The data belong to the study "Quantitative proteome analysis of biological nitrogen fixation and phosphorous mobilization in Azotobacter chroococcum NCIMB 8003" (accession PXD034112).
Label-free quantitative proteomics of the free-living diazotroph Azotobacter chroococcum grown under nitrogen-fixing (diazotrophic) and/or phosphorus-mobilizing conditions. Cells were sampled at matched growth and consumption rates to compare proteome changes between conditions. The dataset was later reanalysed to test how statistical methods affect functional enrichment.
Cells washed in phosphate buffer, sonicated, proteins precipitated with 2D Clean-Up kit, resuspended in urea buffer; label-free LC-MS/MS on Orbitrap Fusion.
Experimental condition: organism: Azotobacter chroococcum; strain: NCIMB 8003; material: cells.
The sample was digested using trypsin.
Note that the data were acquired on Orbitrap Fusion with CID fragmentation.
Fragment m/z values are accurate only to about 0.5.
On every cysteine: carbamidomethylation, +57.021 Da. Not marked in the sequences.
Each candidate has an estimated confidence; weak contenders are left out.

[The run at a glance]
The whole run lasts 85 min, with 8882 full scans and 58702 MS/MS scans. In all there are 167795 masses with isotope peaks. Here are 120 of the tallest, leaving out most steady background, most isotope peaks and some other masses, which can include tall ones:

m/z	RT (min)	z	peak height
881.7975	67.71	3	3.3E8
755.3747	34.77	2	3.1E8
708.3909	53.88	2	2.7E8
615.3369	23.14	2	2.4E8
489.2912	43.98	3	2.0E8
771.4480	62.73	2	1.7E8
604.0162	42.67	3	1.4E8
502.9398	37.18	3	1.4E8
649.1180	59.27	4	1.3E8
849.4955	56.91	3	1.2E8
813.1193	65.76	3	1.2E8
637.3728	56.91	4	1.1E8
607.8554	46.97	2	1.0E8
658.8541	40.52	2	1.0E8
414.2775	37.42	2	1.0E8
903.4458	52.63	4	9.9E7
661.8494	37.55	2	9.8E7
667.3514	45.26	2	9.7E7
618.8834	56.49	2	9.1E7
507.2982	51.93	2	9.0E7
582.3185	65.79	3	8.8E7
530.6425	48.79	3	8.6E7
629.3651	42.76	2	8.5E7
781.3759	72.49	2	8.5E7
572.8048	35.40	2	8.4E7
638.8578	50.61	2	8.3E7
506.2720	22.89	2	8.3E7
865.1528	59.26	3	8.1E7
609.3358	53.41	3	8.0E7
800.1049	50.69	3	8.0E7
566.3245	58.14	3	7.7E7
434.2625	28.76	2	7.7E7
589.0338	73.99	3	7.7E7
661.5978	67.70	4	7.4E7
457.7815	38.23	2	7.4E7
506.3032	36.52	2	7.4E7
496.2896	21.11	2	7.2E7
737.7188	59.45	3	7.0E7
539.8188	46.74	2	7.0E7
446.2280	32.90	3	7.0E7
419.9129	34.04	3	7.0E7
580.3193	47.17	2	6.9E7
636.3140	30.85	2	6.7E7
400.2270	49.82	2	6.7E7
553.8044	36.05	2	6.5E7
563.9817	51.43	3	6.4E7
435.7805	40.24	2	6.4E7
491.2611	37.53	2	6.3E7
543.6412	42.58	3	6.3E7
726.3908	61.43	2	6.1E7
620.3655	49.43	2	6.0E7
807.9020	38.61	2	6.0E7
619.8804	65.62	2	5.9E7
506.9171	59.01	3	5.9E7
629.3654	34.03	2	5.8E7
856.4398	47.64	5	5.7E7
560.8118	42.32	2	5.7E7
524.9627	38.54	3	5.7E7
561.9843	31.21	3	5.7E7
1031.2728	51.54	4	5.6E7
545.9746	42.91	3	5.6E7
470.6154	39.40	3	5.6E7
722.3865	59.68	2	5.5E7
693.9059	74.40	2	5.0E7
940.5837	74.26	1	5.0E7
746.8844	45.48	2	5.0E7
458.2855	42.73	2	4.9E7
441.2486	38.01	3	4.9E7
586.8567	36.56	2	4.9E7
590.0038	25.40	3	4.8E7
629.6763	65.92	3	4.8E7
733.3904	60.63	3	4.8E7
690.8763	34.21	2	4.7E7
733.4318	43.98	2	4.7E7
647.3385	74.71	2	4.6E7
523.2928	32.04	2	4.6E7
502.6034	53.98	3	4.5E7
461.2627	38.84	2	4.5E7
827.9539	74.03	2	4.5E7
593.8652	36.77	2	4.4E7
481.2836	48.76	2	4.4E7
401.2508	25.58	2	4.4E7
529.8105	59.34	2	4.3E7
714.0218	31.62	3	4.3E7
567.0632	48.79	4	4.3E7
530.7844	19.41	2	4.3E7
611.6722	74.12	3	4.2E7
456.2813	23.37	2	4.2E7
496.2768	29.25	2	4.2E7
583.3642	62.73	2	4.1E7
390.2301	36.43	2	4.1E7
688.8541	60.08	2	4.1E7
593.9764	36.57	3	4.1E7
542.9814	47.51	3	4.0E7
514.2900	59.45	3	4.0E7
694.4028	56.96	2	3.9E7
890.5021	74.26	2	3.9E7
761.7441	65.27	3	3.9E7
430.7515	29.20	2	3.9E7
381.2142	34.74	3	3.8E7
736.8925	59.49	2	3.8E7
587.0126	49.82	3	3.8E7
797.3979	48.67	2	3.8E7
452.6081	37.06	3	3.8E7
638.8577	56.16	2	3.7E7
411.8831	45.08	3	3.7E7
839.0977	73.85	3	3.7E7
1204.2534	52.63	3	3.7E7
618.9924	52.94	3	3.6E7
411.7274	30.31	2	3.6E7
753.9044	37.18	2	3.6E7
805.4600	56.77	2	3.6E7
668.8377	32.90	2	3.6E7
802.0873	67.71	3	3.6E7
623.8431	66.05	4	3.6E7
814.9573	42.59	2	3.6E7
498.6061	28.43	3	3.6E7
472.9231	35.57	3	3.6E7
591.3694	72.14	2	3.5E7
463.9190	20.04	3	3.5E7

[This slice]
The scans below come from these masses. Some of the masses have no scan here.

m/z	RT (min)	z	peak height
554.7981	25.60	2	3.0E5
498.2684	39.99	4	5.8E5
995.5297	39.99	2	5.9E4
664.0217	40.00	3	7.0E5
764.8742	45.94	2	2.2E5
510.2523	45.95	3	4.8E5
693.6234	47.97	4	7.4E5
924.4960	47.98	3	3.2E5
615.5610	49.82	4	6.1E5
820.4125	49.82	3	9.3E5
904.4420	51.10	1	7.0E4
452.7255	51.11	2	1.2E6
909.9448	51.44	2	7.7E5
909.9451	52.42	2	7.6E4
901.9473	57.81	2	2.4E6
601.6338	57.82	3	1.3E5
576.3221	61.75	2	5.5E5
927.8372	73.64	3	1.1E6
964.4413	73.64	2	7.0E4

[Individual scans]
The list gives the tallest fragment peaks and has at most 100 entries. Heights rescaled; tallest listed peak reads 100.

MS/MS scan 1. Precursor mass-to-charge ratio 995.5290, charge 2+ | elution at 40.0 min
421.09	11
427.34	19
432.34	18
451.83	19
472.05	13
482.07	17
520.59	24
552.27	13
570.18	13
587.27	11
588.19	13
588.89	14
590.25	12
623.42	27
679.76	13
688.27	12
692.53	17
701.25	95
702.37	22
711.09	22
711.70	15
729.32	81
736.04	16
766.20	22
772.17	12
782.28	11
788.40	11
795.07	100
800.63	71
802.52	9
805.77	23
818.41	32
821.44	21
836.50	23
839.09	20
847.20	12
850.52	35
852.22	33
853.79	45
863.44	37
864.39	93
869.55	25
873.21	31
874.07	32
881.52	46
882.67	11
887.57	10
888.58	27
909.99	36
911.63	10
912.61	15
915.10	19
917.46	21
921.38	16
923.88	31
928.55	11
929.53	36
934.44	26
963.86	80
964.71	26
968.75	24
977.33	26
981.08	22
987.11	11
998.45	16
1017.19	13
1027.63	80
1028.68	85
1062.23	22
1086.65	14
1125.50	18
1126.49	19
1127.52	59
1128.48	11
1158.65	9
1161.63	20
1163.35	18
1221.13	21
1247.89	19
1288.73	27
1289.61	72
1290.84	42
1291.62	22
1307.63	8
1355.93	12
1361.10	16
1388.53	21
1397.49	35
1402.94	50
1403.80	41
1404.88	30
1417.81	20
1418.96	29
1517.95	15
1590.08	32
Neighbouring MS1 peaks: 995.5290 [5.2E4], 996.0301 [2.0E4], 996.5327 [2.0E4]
Candidate: DGDDGKLYVVQARPETVK (prob. 0.99)
Identified fragments: 729.32 y6; 800.63 y7; 928.55 y8; 1027.63 y9; 1126.49 y10; 1289.61 y11; 1402.94 y12; 766.20 y13(2+); 852.22 y15(2+); 909.99 y16(2+); 588.19 b6; 701.25 b7; 864.39 b8; 1417.81 b13; 873.21 b16(2+); 570.18 b6-H2O; 836.50 a8; 702.37 b7 13C; 1403.80 y12 13C

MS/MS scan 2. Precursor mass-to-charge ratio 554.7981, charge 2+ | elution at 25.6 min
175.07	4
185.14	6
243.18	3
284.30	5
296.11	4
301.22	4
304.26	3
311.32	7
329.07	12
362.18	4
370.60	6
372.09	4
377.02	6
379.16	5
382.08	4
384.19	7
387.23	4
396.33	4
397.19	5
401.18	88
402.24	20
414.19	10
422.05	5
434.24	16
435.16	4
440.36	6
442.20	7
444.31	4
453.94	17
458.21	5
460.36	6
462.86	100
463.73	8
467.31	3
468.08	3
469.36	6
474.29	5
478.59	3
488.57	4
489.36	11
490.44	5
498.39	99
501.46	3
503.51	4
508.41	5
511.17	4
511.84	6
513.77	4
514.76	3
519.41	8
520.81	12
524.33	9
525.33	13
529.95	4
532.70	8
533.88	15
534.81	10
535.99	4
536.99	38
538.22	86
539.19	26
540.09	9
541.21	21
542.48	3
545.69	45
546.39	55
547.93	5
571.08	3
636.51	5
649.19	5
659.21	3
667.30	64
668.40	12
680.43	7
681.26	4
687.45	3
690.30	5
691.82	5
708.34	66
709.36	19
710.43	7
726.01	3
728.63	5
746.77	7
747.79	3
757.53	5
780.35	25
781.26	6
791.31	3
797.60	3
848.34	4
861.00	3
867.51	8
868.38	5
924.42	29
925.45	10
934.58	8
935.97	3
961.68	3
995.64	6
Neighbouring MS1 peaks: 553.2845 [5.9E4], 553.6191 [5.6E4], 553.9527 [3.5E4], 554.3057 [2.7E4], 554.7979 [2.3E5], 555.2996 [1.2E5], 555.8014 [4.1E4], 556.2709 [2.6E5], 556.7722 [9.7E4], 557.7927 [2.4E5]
Candidate: LAGSLEHPER (prob. 0.99)
Identified fragments: 175.07 y1; 304.26 y2; 401.18 y3; 538.22 y4; 667.30 y5; 780.35 y6; 867.51 y7; 434.24 y7(2+); 924.42 y8; 462.86 y8(2+); 498.39 y9(2+); 185.14 b2; 329.07 b4; 442.20 b5; 708.34 b7; 934.58 b9; 384.19 y3-NH3; 489.36 y9-H2O(2+); 690.30 b7-H2O; 301.22 a4; 545.69 precursor-H2O(2+); 402.24 y3 13C; 539.19 y4 13C; 668.40 y5 13C; 709.36 b7 13C; 781.26 y6 13C; 868.38 y7 13C; 925.45 y8 13C

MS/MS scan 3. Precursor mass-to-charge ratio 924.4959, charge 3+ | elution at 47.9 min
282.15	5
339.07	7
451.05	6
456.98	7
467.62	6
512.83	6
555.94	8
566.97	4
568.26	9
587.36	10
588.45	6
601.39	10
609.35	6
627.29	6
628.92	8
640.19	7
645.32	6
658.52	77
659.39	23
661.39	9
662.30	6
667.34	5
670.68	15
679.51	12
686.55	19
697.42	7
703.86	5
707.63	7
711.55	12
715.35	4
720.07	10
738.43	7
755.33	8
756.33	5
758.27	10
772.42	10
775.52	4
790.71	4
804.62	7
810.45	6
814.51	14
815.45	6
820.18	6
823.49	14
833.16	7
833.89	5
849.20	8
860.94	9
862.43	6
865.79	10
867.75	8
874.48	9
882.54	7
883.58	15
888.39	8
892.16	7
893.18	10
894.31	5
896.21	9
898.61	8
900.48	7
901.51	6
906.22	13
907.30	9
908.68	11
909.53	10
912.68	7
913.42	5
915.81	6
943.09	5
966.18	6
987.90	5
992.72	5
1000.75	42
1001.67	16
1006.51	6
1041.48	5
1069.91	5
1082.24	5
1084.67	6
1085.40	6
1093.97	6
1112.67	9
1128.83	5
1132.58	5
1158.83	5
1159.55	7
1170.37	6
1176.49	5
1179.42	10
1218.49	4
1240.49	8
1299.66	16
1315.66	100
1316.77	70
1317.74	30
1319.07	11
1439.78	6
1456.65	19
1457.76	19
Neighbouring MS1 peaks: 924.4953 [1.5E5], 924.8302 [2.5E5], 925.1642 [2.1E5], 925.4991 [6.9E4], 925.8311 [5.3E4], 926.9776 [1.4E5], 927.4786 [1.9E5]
Candidate: SSIQNNKPATSQTVPSMADKVALIDR (prob. 0.90)
Identified fragments: 587.36 y5; 686.55 y6; 814.51 y7; 1315.66 y12; 658.52 y12(2+); 758.27 y14(2+); 772.42 b7; 1041.48 b10; 628.92 b12(2+); 679.51 b13(2+); 1456.65 b14; 1112.67 y21-H2O(2+); 627.29 b6-NH3; 755.33 b7-NH3; 720.07 b14-H2O(2+); 1000.75 y19(2+) or y9; 1299.66 y24(2+) or b25(2+); 815.45 y7 13C; 1316.77 y12 13C; 1457.76 b14 13C

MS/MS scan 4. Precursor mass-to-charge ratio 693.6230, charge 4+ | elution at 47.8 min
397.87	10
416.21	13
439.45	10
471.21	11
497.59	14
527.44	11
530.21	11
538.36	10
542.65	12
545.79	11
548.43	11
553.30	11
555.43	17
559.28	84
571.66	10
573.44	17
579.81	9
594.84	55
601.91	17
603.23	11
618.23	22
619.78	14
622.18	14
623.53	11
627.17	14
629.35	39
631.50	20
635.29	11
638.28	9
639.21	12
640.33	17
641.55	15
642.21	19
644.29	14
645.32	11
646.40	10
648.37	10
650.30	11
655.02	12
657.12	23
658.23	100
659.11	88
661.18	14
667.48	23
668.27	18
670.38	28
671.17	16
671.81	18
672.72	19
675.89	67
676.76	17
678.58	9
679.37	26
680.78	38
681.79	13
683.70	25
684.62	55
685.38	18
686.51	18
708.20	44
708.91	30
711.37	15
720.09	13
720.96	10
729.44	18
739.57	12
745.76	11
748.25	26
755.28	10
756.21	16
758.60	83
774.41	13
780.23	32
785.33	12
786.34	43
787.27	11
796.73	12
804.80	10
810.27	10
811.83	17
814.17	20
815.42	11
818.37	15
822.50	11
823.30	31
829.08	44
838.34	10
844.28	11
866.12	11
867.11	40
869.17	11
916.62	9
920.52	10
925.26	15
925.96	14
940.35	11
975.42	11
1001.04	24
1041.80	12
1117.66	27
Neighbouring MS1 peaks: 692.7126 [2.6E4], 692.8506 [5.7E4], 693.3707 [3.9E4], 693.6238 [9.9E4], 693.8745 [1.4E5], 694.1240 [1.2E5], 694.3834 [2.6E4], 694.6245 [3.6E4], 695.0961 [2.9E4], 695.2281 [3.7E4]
Candidate: SSIQNNKPATSQTVPSMADKVALIDR (prob. 0.99)
Identified fragments: 708.20 y13(2+); 758.60 y14(2+); 866.12 y16(2+); 916.62 y17(2+); 786.34 y22(3+); 829.08 y23(3+); 416.21 b4; 530.21 b5; 644.29 b6; 940.35 b9; 679.37 b13(2+)

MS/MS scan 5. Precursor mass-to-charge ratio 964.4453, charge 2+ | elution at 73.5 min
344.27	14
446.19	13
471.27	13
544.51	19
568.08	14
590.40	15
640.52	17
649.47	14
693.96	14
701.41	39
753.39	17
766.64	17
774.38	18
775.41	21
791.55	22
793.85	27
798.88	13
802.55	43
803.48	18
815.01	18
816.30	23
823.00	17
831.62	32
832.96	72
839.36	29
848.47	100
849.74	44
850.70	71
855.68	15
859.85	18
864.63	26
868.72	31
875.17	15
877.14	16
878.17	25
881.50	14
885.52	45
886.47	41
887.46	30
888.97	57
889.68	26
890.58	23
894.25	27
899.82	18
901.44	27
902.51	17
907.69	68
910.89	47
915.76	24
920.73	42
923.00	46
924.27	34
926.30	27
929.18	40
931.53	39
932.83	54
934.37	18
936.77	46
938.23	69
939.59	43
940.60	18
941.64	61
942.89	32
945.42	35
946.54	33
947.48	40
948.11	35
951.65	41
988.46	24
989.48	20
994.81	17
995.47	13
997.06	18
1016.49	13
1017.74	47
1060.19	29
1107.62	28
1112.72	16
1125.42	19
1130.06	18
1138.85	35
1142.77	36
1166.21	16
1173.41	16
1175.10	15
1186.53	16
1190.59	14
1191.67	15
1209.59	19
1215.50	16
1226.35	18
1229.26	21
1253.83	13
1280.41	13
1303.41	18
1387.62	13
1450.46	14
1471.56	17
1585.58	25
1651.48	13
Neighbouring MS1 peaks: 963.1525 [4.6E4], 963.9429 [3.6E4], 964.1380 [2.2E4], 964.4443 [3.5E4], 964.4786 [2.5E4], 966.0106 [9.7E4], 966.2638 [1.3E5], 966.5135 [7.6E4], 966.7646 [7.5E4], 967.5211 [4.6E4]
Candidate: DYVVM(ox)LSDWTDENPAR at M+1 (prob. 0.75)
Identified fragments: 701.41 y6; 802.55 y7; 988.46 y8; 1190.59 y10; 939.59 b8; 1107.62 b9-H2O; 803.48 y7 13C; 940.60 b8 13C

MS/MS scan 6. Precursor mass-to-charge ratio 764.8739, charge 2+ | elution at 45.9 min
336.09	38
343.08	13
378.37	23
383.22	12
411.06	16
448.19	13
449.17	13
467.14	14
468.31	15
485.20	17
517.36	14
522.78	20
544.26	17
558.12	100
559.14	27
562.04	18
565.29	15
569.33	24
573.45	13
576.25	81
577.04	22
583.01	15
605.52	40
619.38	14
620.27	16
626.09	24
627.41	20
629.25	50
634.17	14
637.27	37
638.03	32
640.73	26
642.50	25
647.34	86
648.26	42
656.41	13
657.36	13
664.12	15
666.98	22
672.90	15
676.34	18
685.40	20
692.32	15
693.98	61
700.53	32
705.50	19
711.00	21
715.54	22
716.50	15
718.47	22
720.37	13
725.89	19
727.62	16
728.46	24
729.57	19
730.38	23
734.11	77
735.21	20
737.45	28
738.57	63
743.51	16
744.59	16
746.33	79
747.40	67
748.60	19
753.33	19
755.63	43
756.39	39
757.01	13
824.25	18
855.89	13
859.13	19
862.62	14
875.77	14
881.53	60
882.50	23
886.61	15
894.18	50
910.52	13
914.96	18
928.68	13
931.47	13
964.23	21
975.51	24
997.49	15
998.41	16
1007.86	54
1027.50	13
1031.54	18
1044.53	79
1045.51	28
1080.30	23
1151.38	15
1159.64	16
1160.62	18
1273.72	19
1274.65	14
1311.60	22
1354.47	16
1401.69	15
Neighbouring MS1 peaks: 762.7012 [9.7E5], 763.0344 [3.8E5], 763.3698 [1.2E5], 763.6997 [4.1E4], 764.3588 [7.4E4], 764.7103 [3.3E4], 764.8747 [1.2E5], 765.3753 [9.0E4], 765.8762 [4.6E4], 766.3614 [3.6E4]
Candidate: AALNDYFERACAK (prob. 0.99)
Identified fragments: 378.37 y3; 449.17 y4; 605.52 y5; 734.11 y6; 881.53 y7; 1044.53 y8; 522.78 y8(2+); 1159.64 y9; 1273.72 y10; 637.27 y10(2+); 693.98 y11(2+); 485.20 b5; 1311.60 b11; 467.14 b5-H2O; 468.31 b5-NH3; 755.63 precursor-H2O(2+); 735.21 y6 13C; 882.50 y7 13C; 1045.51 y8 13C; 1274.65 y10 13C

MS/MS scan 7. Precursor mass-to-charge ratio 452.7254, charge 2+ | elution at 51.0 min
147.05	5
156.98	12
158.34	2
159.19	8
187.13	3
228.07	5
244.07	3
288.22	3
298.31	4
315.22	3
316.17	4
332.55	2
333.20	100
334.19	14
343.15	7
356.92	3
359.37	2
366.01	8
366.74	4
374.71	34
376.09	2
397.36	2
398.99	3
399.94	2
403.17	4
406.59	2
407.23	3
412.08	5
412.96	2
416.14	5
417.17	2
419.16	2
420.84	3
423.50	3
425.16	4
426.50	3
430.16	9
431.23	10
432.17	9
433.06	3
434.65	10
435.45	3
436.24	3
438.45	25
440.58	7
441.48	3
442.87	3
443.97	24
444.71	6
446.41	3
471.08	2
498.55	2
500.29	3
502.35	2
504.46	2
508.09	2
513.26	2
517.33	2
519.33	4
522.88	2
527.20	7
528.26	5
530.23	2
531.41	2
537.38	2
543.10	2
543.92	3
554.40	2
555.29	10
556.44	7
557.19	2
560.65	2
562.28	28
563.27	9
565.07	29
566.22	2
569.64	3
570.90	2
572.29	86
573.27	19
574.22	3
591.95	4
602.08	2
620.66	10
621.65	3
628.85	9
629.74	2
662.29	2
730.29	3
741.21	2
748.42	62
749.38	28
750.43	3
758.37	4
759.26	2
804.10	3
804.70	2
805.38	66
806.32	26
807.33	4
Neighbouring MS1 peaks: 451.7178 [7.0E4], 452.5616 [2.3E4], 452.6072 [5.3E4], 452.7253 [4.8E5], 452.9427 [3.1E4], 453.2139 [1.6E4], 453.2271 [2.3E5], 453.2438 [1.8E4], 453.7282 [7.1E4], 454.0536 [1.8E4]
Candidate: VGWNDWK (prob. 0.95)
Identified fragments: 147.05 y1; 333.20 y2; 562.28 y4; 748.42 y5; 374.71 y5(2+); 805.38 y6; 156.98 b2; 343.15 b3; 572.29 b5; 758.37 b6; 316.17 y2-NH3; 430.16 y3-H2O; 431.23 y3-NH3; 555.29 b5-NH3; 443.97 precursor-H2O(2+); 159.19 imm(W); 563.27 y4 13C; 573.27 b5 13C; 749.38 y5 13C; 759.26 b6 13C; 806.32 y6 13C

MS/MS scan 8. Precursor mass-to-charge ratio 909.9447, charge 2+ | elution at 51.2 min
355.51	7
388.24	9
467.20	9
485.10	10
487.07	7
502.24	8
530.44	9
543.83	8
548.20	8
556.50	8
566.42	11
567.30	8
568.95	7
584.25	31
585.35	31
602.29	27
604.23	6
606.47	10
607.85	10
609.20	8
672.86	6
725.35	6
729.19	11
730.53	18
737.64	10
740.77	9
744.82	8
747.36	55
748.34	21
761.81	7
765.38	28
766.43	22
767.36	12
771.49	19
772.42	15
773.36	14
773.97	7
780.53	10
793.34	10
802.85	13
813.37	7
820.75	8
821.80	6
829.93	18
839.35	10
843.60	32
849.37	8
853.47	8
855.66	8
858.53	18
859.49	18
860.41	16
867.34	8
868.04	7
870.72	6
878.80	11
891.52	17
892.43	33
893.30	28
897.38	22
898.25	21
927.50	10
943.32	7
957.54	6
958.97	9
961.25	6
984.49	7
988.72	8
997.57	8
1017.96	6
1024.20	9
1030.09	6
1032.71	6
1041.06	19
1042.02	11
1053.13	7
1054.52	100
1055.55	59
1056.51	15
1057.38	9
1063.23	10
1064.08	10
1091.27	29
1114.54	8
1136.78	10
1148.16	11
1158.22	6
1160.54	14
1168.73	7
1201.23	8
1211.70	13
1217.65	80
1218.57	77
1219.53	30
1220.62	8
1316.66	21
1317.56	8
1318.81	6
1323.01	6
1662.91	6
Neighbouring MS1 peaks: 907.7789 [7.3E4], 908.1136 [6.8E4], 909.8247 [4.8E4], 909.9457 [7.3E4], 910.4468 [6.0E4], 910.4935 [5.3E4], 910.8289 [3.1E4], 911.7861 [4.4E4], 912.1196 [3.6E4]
Candidate: DTQGTVYPVSYTM(ox)VNK (prob. 0.99)
Identified fragments: 771.49 y6; 858.53 y7; 957.54 y8; 1054.52 y9; 1217.65 y10; 1316.66 y11; 602.29 b6; 765.38 b7; 1211.70 b11; 843.60 y15-H2O(2+); 584.25 b6-H2O; 747.36 b7-H2O; 1055.55 y9 13C; 1218.57 y10 13C; 1317.56 y11 13C

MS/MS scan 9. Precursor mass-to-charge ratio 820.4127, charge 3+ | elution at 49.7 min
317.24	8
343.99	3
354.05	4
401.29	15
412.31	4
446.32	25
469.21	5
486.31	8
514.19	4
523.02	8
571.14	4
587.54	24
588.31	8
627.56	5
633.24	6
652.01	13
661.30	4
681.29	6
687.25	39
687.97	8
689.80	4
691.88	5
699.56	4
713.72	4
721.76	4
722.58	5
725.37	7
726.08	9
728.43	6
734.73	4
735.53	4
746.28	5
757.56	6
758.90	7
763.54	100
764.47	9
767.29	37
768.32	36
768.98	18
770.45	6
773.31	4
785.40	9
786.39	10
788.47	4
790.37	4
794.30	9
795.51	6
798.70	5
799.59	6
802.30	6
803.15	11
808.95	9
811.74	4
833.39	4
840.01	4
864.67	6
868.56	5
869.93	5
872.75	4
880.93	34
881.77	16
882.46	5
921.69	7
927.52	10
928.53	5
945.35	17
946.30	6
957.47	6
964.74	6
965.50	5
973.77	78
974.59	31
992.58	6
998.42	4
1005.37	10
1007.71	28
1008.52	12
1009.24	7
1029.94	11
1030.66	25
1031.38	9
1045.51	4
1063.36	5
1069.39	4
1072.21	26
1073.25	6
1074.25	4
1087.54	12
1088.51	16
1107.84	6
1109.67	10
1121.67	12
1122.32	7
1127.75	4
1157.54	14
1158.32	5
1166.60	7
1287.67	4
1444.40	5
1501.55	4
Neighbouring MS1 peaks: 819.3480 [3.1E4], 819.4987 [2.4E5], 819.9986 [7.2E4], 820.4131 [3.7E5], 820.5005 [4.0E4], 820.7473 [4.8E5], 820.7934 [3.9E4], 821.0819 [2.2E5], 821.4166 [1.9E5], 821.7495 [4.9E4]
Candidate: GDLDLGKLDTEEERQAQDEVAK (prob. 0.99)
Identified fragments: 317.24 y3; 446.32 y4; 523.02 y9(2+); 587.54 y10(2+); 652.01 y11(2+); 767.29 y13(2+); 880.93 y15(2+); 945.35 y16(2+); 973.77 y17(2+); 1029.94 y18(2+); 687.25 y18(3+); 1087.54 y19(2+); 763.54 y20(3+); 401.29 b4; 514.19 b5; 927.52 b9; 1157.54 b11; 786.39 b14(2+); 1007.71 b18(2+); 1072.21 b19(2+); 1121.67 b20(2+); 928.53 b9 13C

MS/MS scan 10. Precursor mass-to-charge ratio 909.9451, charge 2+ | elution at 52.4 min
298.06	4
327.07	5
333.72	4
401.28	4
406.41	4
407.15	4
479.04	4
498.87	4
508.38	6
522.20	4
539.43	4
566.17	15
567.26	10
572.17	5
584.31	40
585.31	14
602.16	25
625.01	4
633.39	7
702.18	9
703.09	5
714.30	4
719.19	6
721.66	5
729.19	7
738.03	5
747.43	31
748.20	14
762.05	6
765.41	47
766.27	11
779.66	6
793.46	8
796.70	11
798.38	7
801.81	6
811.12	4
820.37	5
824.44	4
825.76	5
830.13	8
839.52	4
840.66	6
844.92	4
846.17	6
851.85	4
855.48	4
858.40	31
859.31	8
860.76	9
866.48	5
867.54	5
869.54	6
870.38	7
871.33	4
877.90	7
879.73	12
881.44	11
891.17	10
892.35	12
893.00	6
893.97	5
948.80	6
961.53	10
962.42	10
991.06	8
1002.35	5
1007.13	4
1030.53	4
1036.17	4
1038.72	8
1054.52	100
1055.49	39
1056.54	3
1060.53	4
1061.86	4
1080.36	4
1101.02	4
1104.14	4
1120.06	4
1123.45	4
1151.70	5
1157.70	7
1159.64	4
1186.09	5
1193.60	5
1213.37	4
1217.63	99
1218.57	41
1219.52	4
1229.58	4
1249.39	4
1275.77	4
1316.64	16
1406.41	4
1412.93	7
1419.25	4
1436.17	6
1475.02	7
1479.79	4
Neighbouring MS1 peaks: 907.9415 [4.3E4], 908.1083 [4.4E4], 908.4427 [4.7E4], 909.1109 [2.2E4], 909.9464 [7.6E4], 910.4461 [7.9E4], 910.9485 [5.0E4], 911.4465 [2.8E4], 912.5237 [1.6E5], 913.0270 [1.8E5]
The same precursor as scan 8. Recurring here: that scan's b6, b7, y7, y9, y10 and y11.
Candidate: DTQGTVYPVSYTM(ox)VNK (prob. 0.90)
Identified fragments: 858.40 y7; 1054.52 y9; 1217.63 y10; 1316.64 y11; 602.16 b6; 765.41 b7; 961.53 b9; 327.07 b3-H2O; 584.31 b6-H2O; 747.43 b7-H2O; 1030.53 b10-H2O; 1193.60 b11-H2O; 766.27 b7 13C; 859.31 y7 13C; 1055.49 y9 13C; 1218.57 y10 13C

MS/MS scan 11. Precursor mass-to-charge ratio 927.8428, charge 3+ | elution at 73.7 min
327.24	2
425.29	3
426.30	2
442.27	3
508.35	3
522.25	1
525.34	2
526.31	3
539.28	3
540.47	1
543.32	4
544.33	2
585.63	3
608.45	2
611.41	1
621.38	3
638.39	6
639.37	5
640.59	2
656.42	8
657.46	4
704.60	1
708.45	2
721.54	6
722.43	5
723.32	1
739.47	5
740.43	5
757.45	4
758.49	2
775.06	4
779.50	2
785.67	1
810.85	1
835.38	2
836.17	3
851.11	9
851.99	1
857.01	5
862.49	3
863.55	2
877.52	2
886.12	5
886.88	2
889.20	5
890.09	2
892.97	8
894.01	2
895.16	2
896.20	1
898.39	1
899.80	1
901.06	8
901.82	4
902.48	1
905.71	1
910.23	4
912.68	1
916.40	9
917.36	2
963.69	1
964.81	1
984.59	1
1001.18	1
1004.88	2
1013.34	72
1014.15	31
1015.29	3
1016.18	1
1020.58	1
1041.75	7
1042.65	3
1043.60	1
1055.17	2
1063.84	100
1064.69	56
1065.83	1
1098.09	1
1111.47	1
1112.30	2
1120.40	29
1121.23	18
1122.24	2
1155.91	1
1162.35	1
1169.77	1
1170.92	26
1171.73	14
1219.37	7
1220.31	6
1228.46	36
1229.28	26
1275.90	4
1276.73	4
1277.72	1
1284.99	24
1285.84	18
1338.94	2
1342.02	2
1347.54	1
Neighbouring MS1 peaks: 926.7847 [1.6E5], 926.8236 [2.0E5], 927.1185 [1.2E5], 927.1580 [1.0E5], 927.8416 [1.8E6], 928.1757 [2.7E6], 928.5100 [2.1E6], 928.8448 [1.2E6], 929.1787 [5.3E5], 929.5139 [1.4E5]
Candidate: VNLDTITPEEVQSWKPGETLLLNGK (prob. 0.99)
Identified fragments: 1041.75 y10; 1013.34 y18(2+); 1063.84 y19(2+); 1120.40 y20(2+); 1170.92 y21(2+); 1228.46 y22(2+); 1284.99 y23(2+); 327.24 b3; 442.27 b4; 543.32 b5; 656.42 b6; 757.45 b7; 425.29 b4-NH3; 525.34 b5-H2O; 638.39 b6-H2O; 739.47 b7-H2O; 1042.65 y10 13C

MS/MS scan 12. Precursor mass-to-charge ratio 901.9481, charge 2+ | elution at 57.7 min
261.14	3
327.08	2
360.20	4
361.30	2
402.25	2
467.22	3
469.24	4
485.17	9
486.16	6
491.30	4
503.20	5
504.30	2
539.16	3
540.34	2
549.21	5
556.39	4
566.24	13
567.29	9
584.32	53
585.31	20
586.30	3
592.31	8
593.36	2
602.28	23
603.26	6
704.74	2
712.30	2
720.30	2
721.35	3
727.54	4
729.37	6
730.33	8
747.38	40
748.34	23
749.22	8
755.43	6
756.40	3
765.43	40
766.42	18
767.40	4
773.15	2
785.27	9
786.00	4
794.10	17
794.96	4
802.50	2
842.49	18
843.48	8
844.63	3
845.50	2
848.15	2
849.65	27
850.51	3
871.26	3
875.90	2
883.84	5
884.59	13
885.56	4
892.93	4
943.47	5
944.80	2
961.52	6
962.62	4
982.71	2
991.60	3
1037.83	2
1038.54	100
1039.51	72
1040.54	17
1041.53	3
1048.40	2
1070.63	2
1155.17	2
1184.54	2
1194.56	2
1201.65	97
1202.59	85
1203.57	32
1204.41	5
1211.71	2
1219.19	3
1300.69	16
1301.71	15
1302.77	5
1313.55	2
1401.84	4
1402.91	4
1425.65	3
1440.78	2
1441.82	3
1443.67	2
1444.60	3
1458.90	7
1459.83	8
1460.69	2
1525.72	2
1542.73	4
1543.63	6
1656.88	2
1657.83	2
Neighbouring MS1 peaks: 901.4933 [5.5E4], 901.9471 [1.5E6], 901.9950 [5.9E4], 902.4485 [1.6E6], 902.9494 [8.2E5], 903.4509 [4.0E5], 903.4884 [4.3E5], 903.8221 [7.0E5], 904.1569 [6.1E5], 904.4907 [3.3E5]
Compared with scan 8, the neutral mass is about 15.99 Da lighter. Recurring here: that scan's b6, b7 and b11. Shifted by that mass: that scan's y6 to 755.43, y7 to 842.49, y9 to 1038.54, y10 to 1201.65, y11 to 1300.69.
Candidate: DTQGTVYPVSYTMVNK (prob. 0.99)
Identified fragments: 261.14 y2; 360.20 y3; 491.30 y4; 592.31 y5; 755.43 y6; 842.49 y7; 1038.54 y9; 1201.65 y10; 1300.69 y11; 1401.84 y12; 1458.90 y13; 730.33 y13(2+); 794.10 y14(2+); 402.25 b4; 503.20 b5; 602.28 b6; 765.43 b7; 961.52 b9; 1048.40 b10; 1211.71 b11; 1443.67 b13; 1542.73 b14; 1656.88 b15; 1184.54 y10-NH3; 1440.78 y13-H2O; 1441.82 y13-NH3; 485.17 b5-H2O; 584.32 b6-H2O; 747.38 b7-H2O; 943.47 b9-H2O; 1194.56 b11-NH3; 1425.65 b13-H2O; 1525.72 b14-NH3; 892.93 precursor-H2O(2+); 593.36 y5 13C; 603.26 b6 13C; 756.40 y6 13C; 766.42 b7 13C; 843.48 y7 13C; 962.62 b9 13C; 1039.51 y9 13C; 1202.59 y10 13C; 1301.71 y11 13C; 1402.91 y12 13C; 1459.83 y13 13C; 1657.83 b15 13C

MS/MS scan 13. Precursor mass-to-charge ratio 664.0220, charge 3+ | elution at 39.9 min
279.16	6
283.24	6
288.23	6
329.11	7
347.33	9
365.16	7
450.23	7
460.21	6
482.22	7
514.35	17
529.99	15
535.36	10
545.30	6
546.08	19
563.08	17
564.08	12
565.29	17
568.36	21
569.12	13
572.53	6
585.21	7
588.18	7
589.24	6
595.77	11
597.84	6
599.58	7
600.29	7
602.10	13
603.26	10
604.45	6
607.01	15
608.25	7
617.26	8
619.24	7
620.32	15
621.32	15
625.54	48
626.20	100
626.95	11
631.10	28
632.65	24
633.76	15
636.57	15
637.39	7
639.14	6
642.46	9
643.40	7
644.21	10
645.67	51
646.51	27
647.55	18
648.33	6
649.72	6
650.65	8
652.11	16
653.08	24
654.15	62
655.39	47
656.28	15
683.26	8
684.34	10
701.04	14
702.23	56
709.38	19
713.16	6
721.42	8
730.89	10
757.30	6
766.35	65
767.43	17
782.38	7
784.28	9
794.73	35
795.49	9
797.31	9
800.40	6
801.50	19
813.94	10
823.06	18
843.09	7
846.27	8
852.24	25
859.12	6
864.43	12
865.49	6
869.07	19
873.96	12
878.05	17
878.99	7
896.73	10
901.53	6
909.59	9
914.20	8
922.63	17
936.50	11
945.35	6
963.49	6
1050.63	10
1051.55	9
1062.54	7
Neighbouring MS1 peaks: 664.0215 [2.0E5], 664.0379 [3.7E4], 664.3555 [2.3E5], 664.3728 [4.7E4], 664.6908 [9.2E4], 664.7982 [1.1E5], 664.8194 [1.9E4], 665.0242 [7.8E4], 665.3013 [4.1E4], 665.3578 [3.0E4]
Same neutral mass as scan 1, in a different charge state and at about the same time. The peaks in common include that scan's b6, b8, y7, y13(2+), y15(2+) and y16(2+).
Candidate: DGDDGKLYVVQARPETVK (prob. 0.99)
Identified fragments: 347.33 y3; 800.40 y7; 514.35 y9(2+); 645.67 y11(2+); 702.23 y12(2+); 766.35 y13(2+); 794.73 y14(2+); 852.24 y15(2+); 909.59 y16(2+); 288.23 b3; 460.21 b5; 588.18 b6; 864.43 b8; 963.49 b9; 482.22 b9(2+); 1062.54 b10; 595.77 b11(2+); 709.38 b13(2+); 922.63 b17(2+); 683.26 b7-H2O; 865.49 b8 13C

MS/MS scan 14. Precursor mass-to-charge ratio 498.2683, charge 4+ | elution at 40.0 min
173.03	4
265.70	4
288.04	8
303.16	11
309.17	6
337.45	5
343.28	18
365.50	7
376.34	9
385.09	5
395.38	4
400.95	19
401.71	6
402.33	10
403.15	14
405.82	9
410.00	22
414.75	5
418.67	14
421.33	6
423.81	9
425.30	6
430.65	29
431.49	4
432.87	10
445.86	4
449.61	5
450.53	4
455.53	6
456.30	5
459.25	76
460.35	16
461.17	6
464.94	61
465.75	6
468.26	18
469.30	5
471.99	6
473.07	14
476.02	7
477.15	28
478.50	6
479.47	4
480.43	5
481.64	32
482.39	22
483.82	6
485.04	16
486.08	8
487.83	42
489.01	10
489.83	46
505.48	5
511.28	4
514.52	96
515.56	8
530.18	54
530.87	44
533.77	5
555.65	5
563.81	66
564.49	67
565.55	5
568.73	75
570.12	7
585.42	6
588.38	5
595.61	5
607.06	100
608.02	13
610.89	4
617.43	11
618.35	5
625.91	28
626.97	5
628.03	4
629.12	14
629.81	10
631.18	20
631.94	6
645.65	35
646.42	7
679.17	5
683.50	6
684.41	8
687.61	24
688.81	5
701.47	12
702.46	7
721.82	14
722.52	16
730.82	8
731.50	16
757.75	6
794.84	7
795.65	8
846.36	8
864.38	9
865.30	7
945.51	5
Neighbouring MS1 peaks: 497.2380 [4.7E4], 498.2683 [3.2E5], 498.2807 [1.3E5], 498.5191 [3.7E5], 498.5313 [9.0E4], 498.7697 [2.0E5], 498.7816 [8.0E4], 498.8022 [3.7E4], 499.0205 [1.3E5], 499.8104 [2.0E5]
Same neutral mass as scan 13, at another charge and at about the same time. Recurring here: scan 13's b3, b8, y9(2+) and y11(2+).
Candidate: DGDDGKLYVVQARPETVK (prob. 0.99)
Identified fragments: 400.95 y7(2+); 464.94 y8(2+); 514.52 y9(2+); 563.81 y10(2+); 376.34 y10(3+); 645.65 y11(2+); 530.18 y14(3+); 568.73 y15(3+); 607.06 y16(3+); 625.91 y17(3+); 173.03 b2; 288.04 b3; 403.15 b4; 864.38 b8; 432.87 b8(2+); 631.18 b12(2+)

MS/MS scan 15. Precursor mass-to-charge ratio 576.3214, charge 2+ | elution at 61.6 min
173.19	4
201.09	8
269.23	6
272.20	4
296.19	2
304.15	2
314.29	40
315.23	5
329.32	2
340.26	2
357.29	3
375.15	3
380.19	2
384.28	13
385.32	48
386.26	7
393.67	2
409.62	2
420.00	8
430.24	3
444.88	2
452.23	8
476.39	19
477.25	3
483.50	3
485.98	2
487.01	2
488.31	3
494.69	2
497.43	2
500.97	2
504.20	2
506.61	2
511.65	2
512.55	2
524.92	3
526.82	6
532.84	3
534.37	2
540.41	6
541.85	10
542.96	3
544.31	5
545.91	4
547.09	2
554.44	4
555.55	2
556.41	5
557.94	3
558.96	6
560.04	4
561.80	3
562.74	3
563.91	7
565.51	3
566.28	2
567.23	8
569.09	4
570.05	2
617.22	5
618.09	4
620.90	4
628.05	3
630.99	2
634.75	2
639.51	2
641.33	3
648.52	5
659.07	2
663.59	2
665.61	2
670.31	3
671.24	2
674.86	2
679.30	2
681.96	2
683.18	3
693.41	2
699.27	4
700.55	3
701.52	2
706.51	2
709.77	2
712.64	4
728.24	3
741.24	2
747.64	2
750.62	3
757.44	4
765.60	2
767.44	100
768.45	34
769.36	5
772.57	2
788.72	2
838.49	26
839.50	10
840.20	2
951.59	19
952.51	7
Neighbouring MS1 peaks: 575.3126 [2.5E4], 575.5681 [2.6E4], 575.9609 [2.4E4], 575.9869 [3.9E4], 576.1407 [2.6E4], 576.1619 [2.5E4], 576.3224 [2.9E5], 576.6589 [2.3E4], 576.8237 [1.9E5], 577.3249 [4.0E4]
Candidate: SLLAPFAGGYR (prob. 0.99)
Identified fragments: 452.23 y4; 670.31 y6; 767.44 y7; 384.28 y7(2+); 838.49 y8; 951.59 y9; 476.39 y9(2+); 201.09 b2; 314.29 b3; 385.32 b4; 700.55 b7; 757.44 b8; 173.19 a2; 357.29 a4; 567.23 precursor-H2O(2+); 386.26 b4 13C; 768.45 y7 13C; 839.50 y8 13C; 952.51 y9 13C

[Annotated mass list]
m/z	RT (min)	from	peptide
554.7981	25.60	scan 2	LAGSLEHPER
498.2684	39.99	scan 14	DGDDGKLYVVQARPETVK
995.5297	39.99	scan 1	DGDDGKLYVVQARPETVK
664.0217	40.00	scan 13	DGDDGKLYVVQARPETVK
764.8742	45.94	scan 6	AALNDYFERACAK
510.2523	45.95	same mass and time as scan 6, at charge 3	AALNDYFERACAK
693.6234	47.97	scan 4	SSIQNNKPATSQTVPSMADKVALIDR
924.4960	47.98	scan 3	SSIQNNKPATSQTVPSMADKVALIDR
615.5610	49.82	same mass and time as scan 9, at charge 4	GDLDLGKLDTEEERQAQDEVAK
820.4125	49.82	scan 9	GDLDLGKLDTEEERQAQDEVAK
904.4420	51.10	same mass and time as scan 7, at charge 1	VGWNDWK
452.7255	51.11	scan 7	VGWNDWK
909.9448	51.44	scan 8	DTQGTVYPVSYTM(ox)VNK
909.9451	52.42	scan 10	DTQGTVYPVSYTM(ox)VNK
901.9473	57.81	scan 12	DTQGTVYPVSYTMVNK
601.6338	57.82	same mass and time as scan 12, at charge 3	DTQGTVYPVSYTMVNK
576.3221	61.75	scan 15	SLLAPFAGGYR
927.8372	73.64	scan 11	VNLDTITPEEVQSWKPGETLLLNGK
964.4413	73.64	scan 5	DYVVM(ox)LSDWTDENPAR at M+1 (uncertain)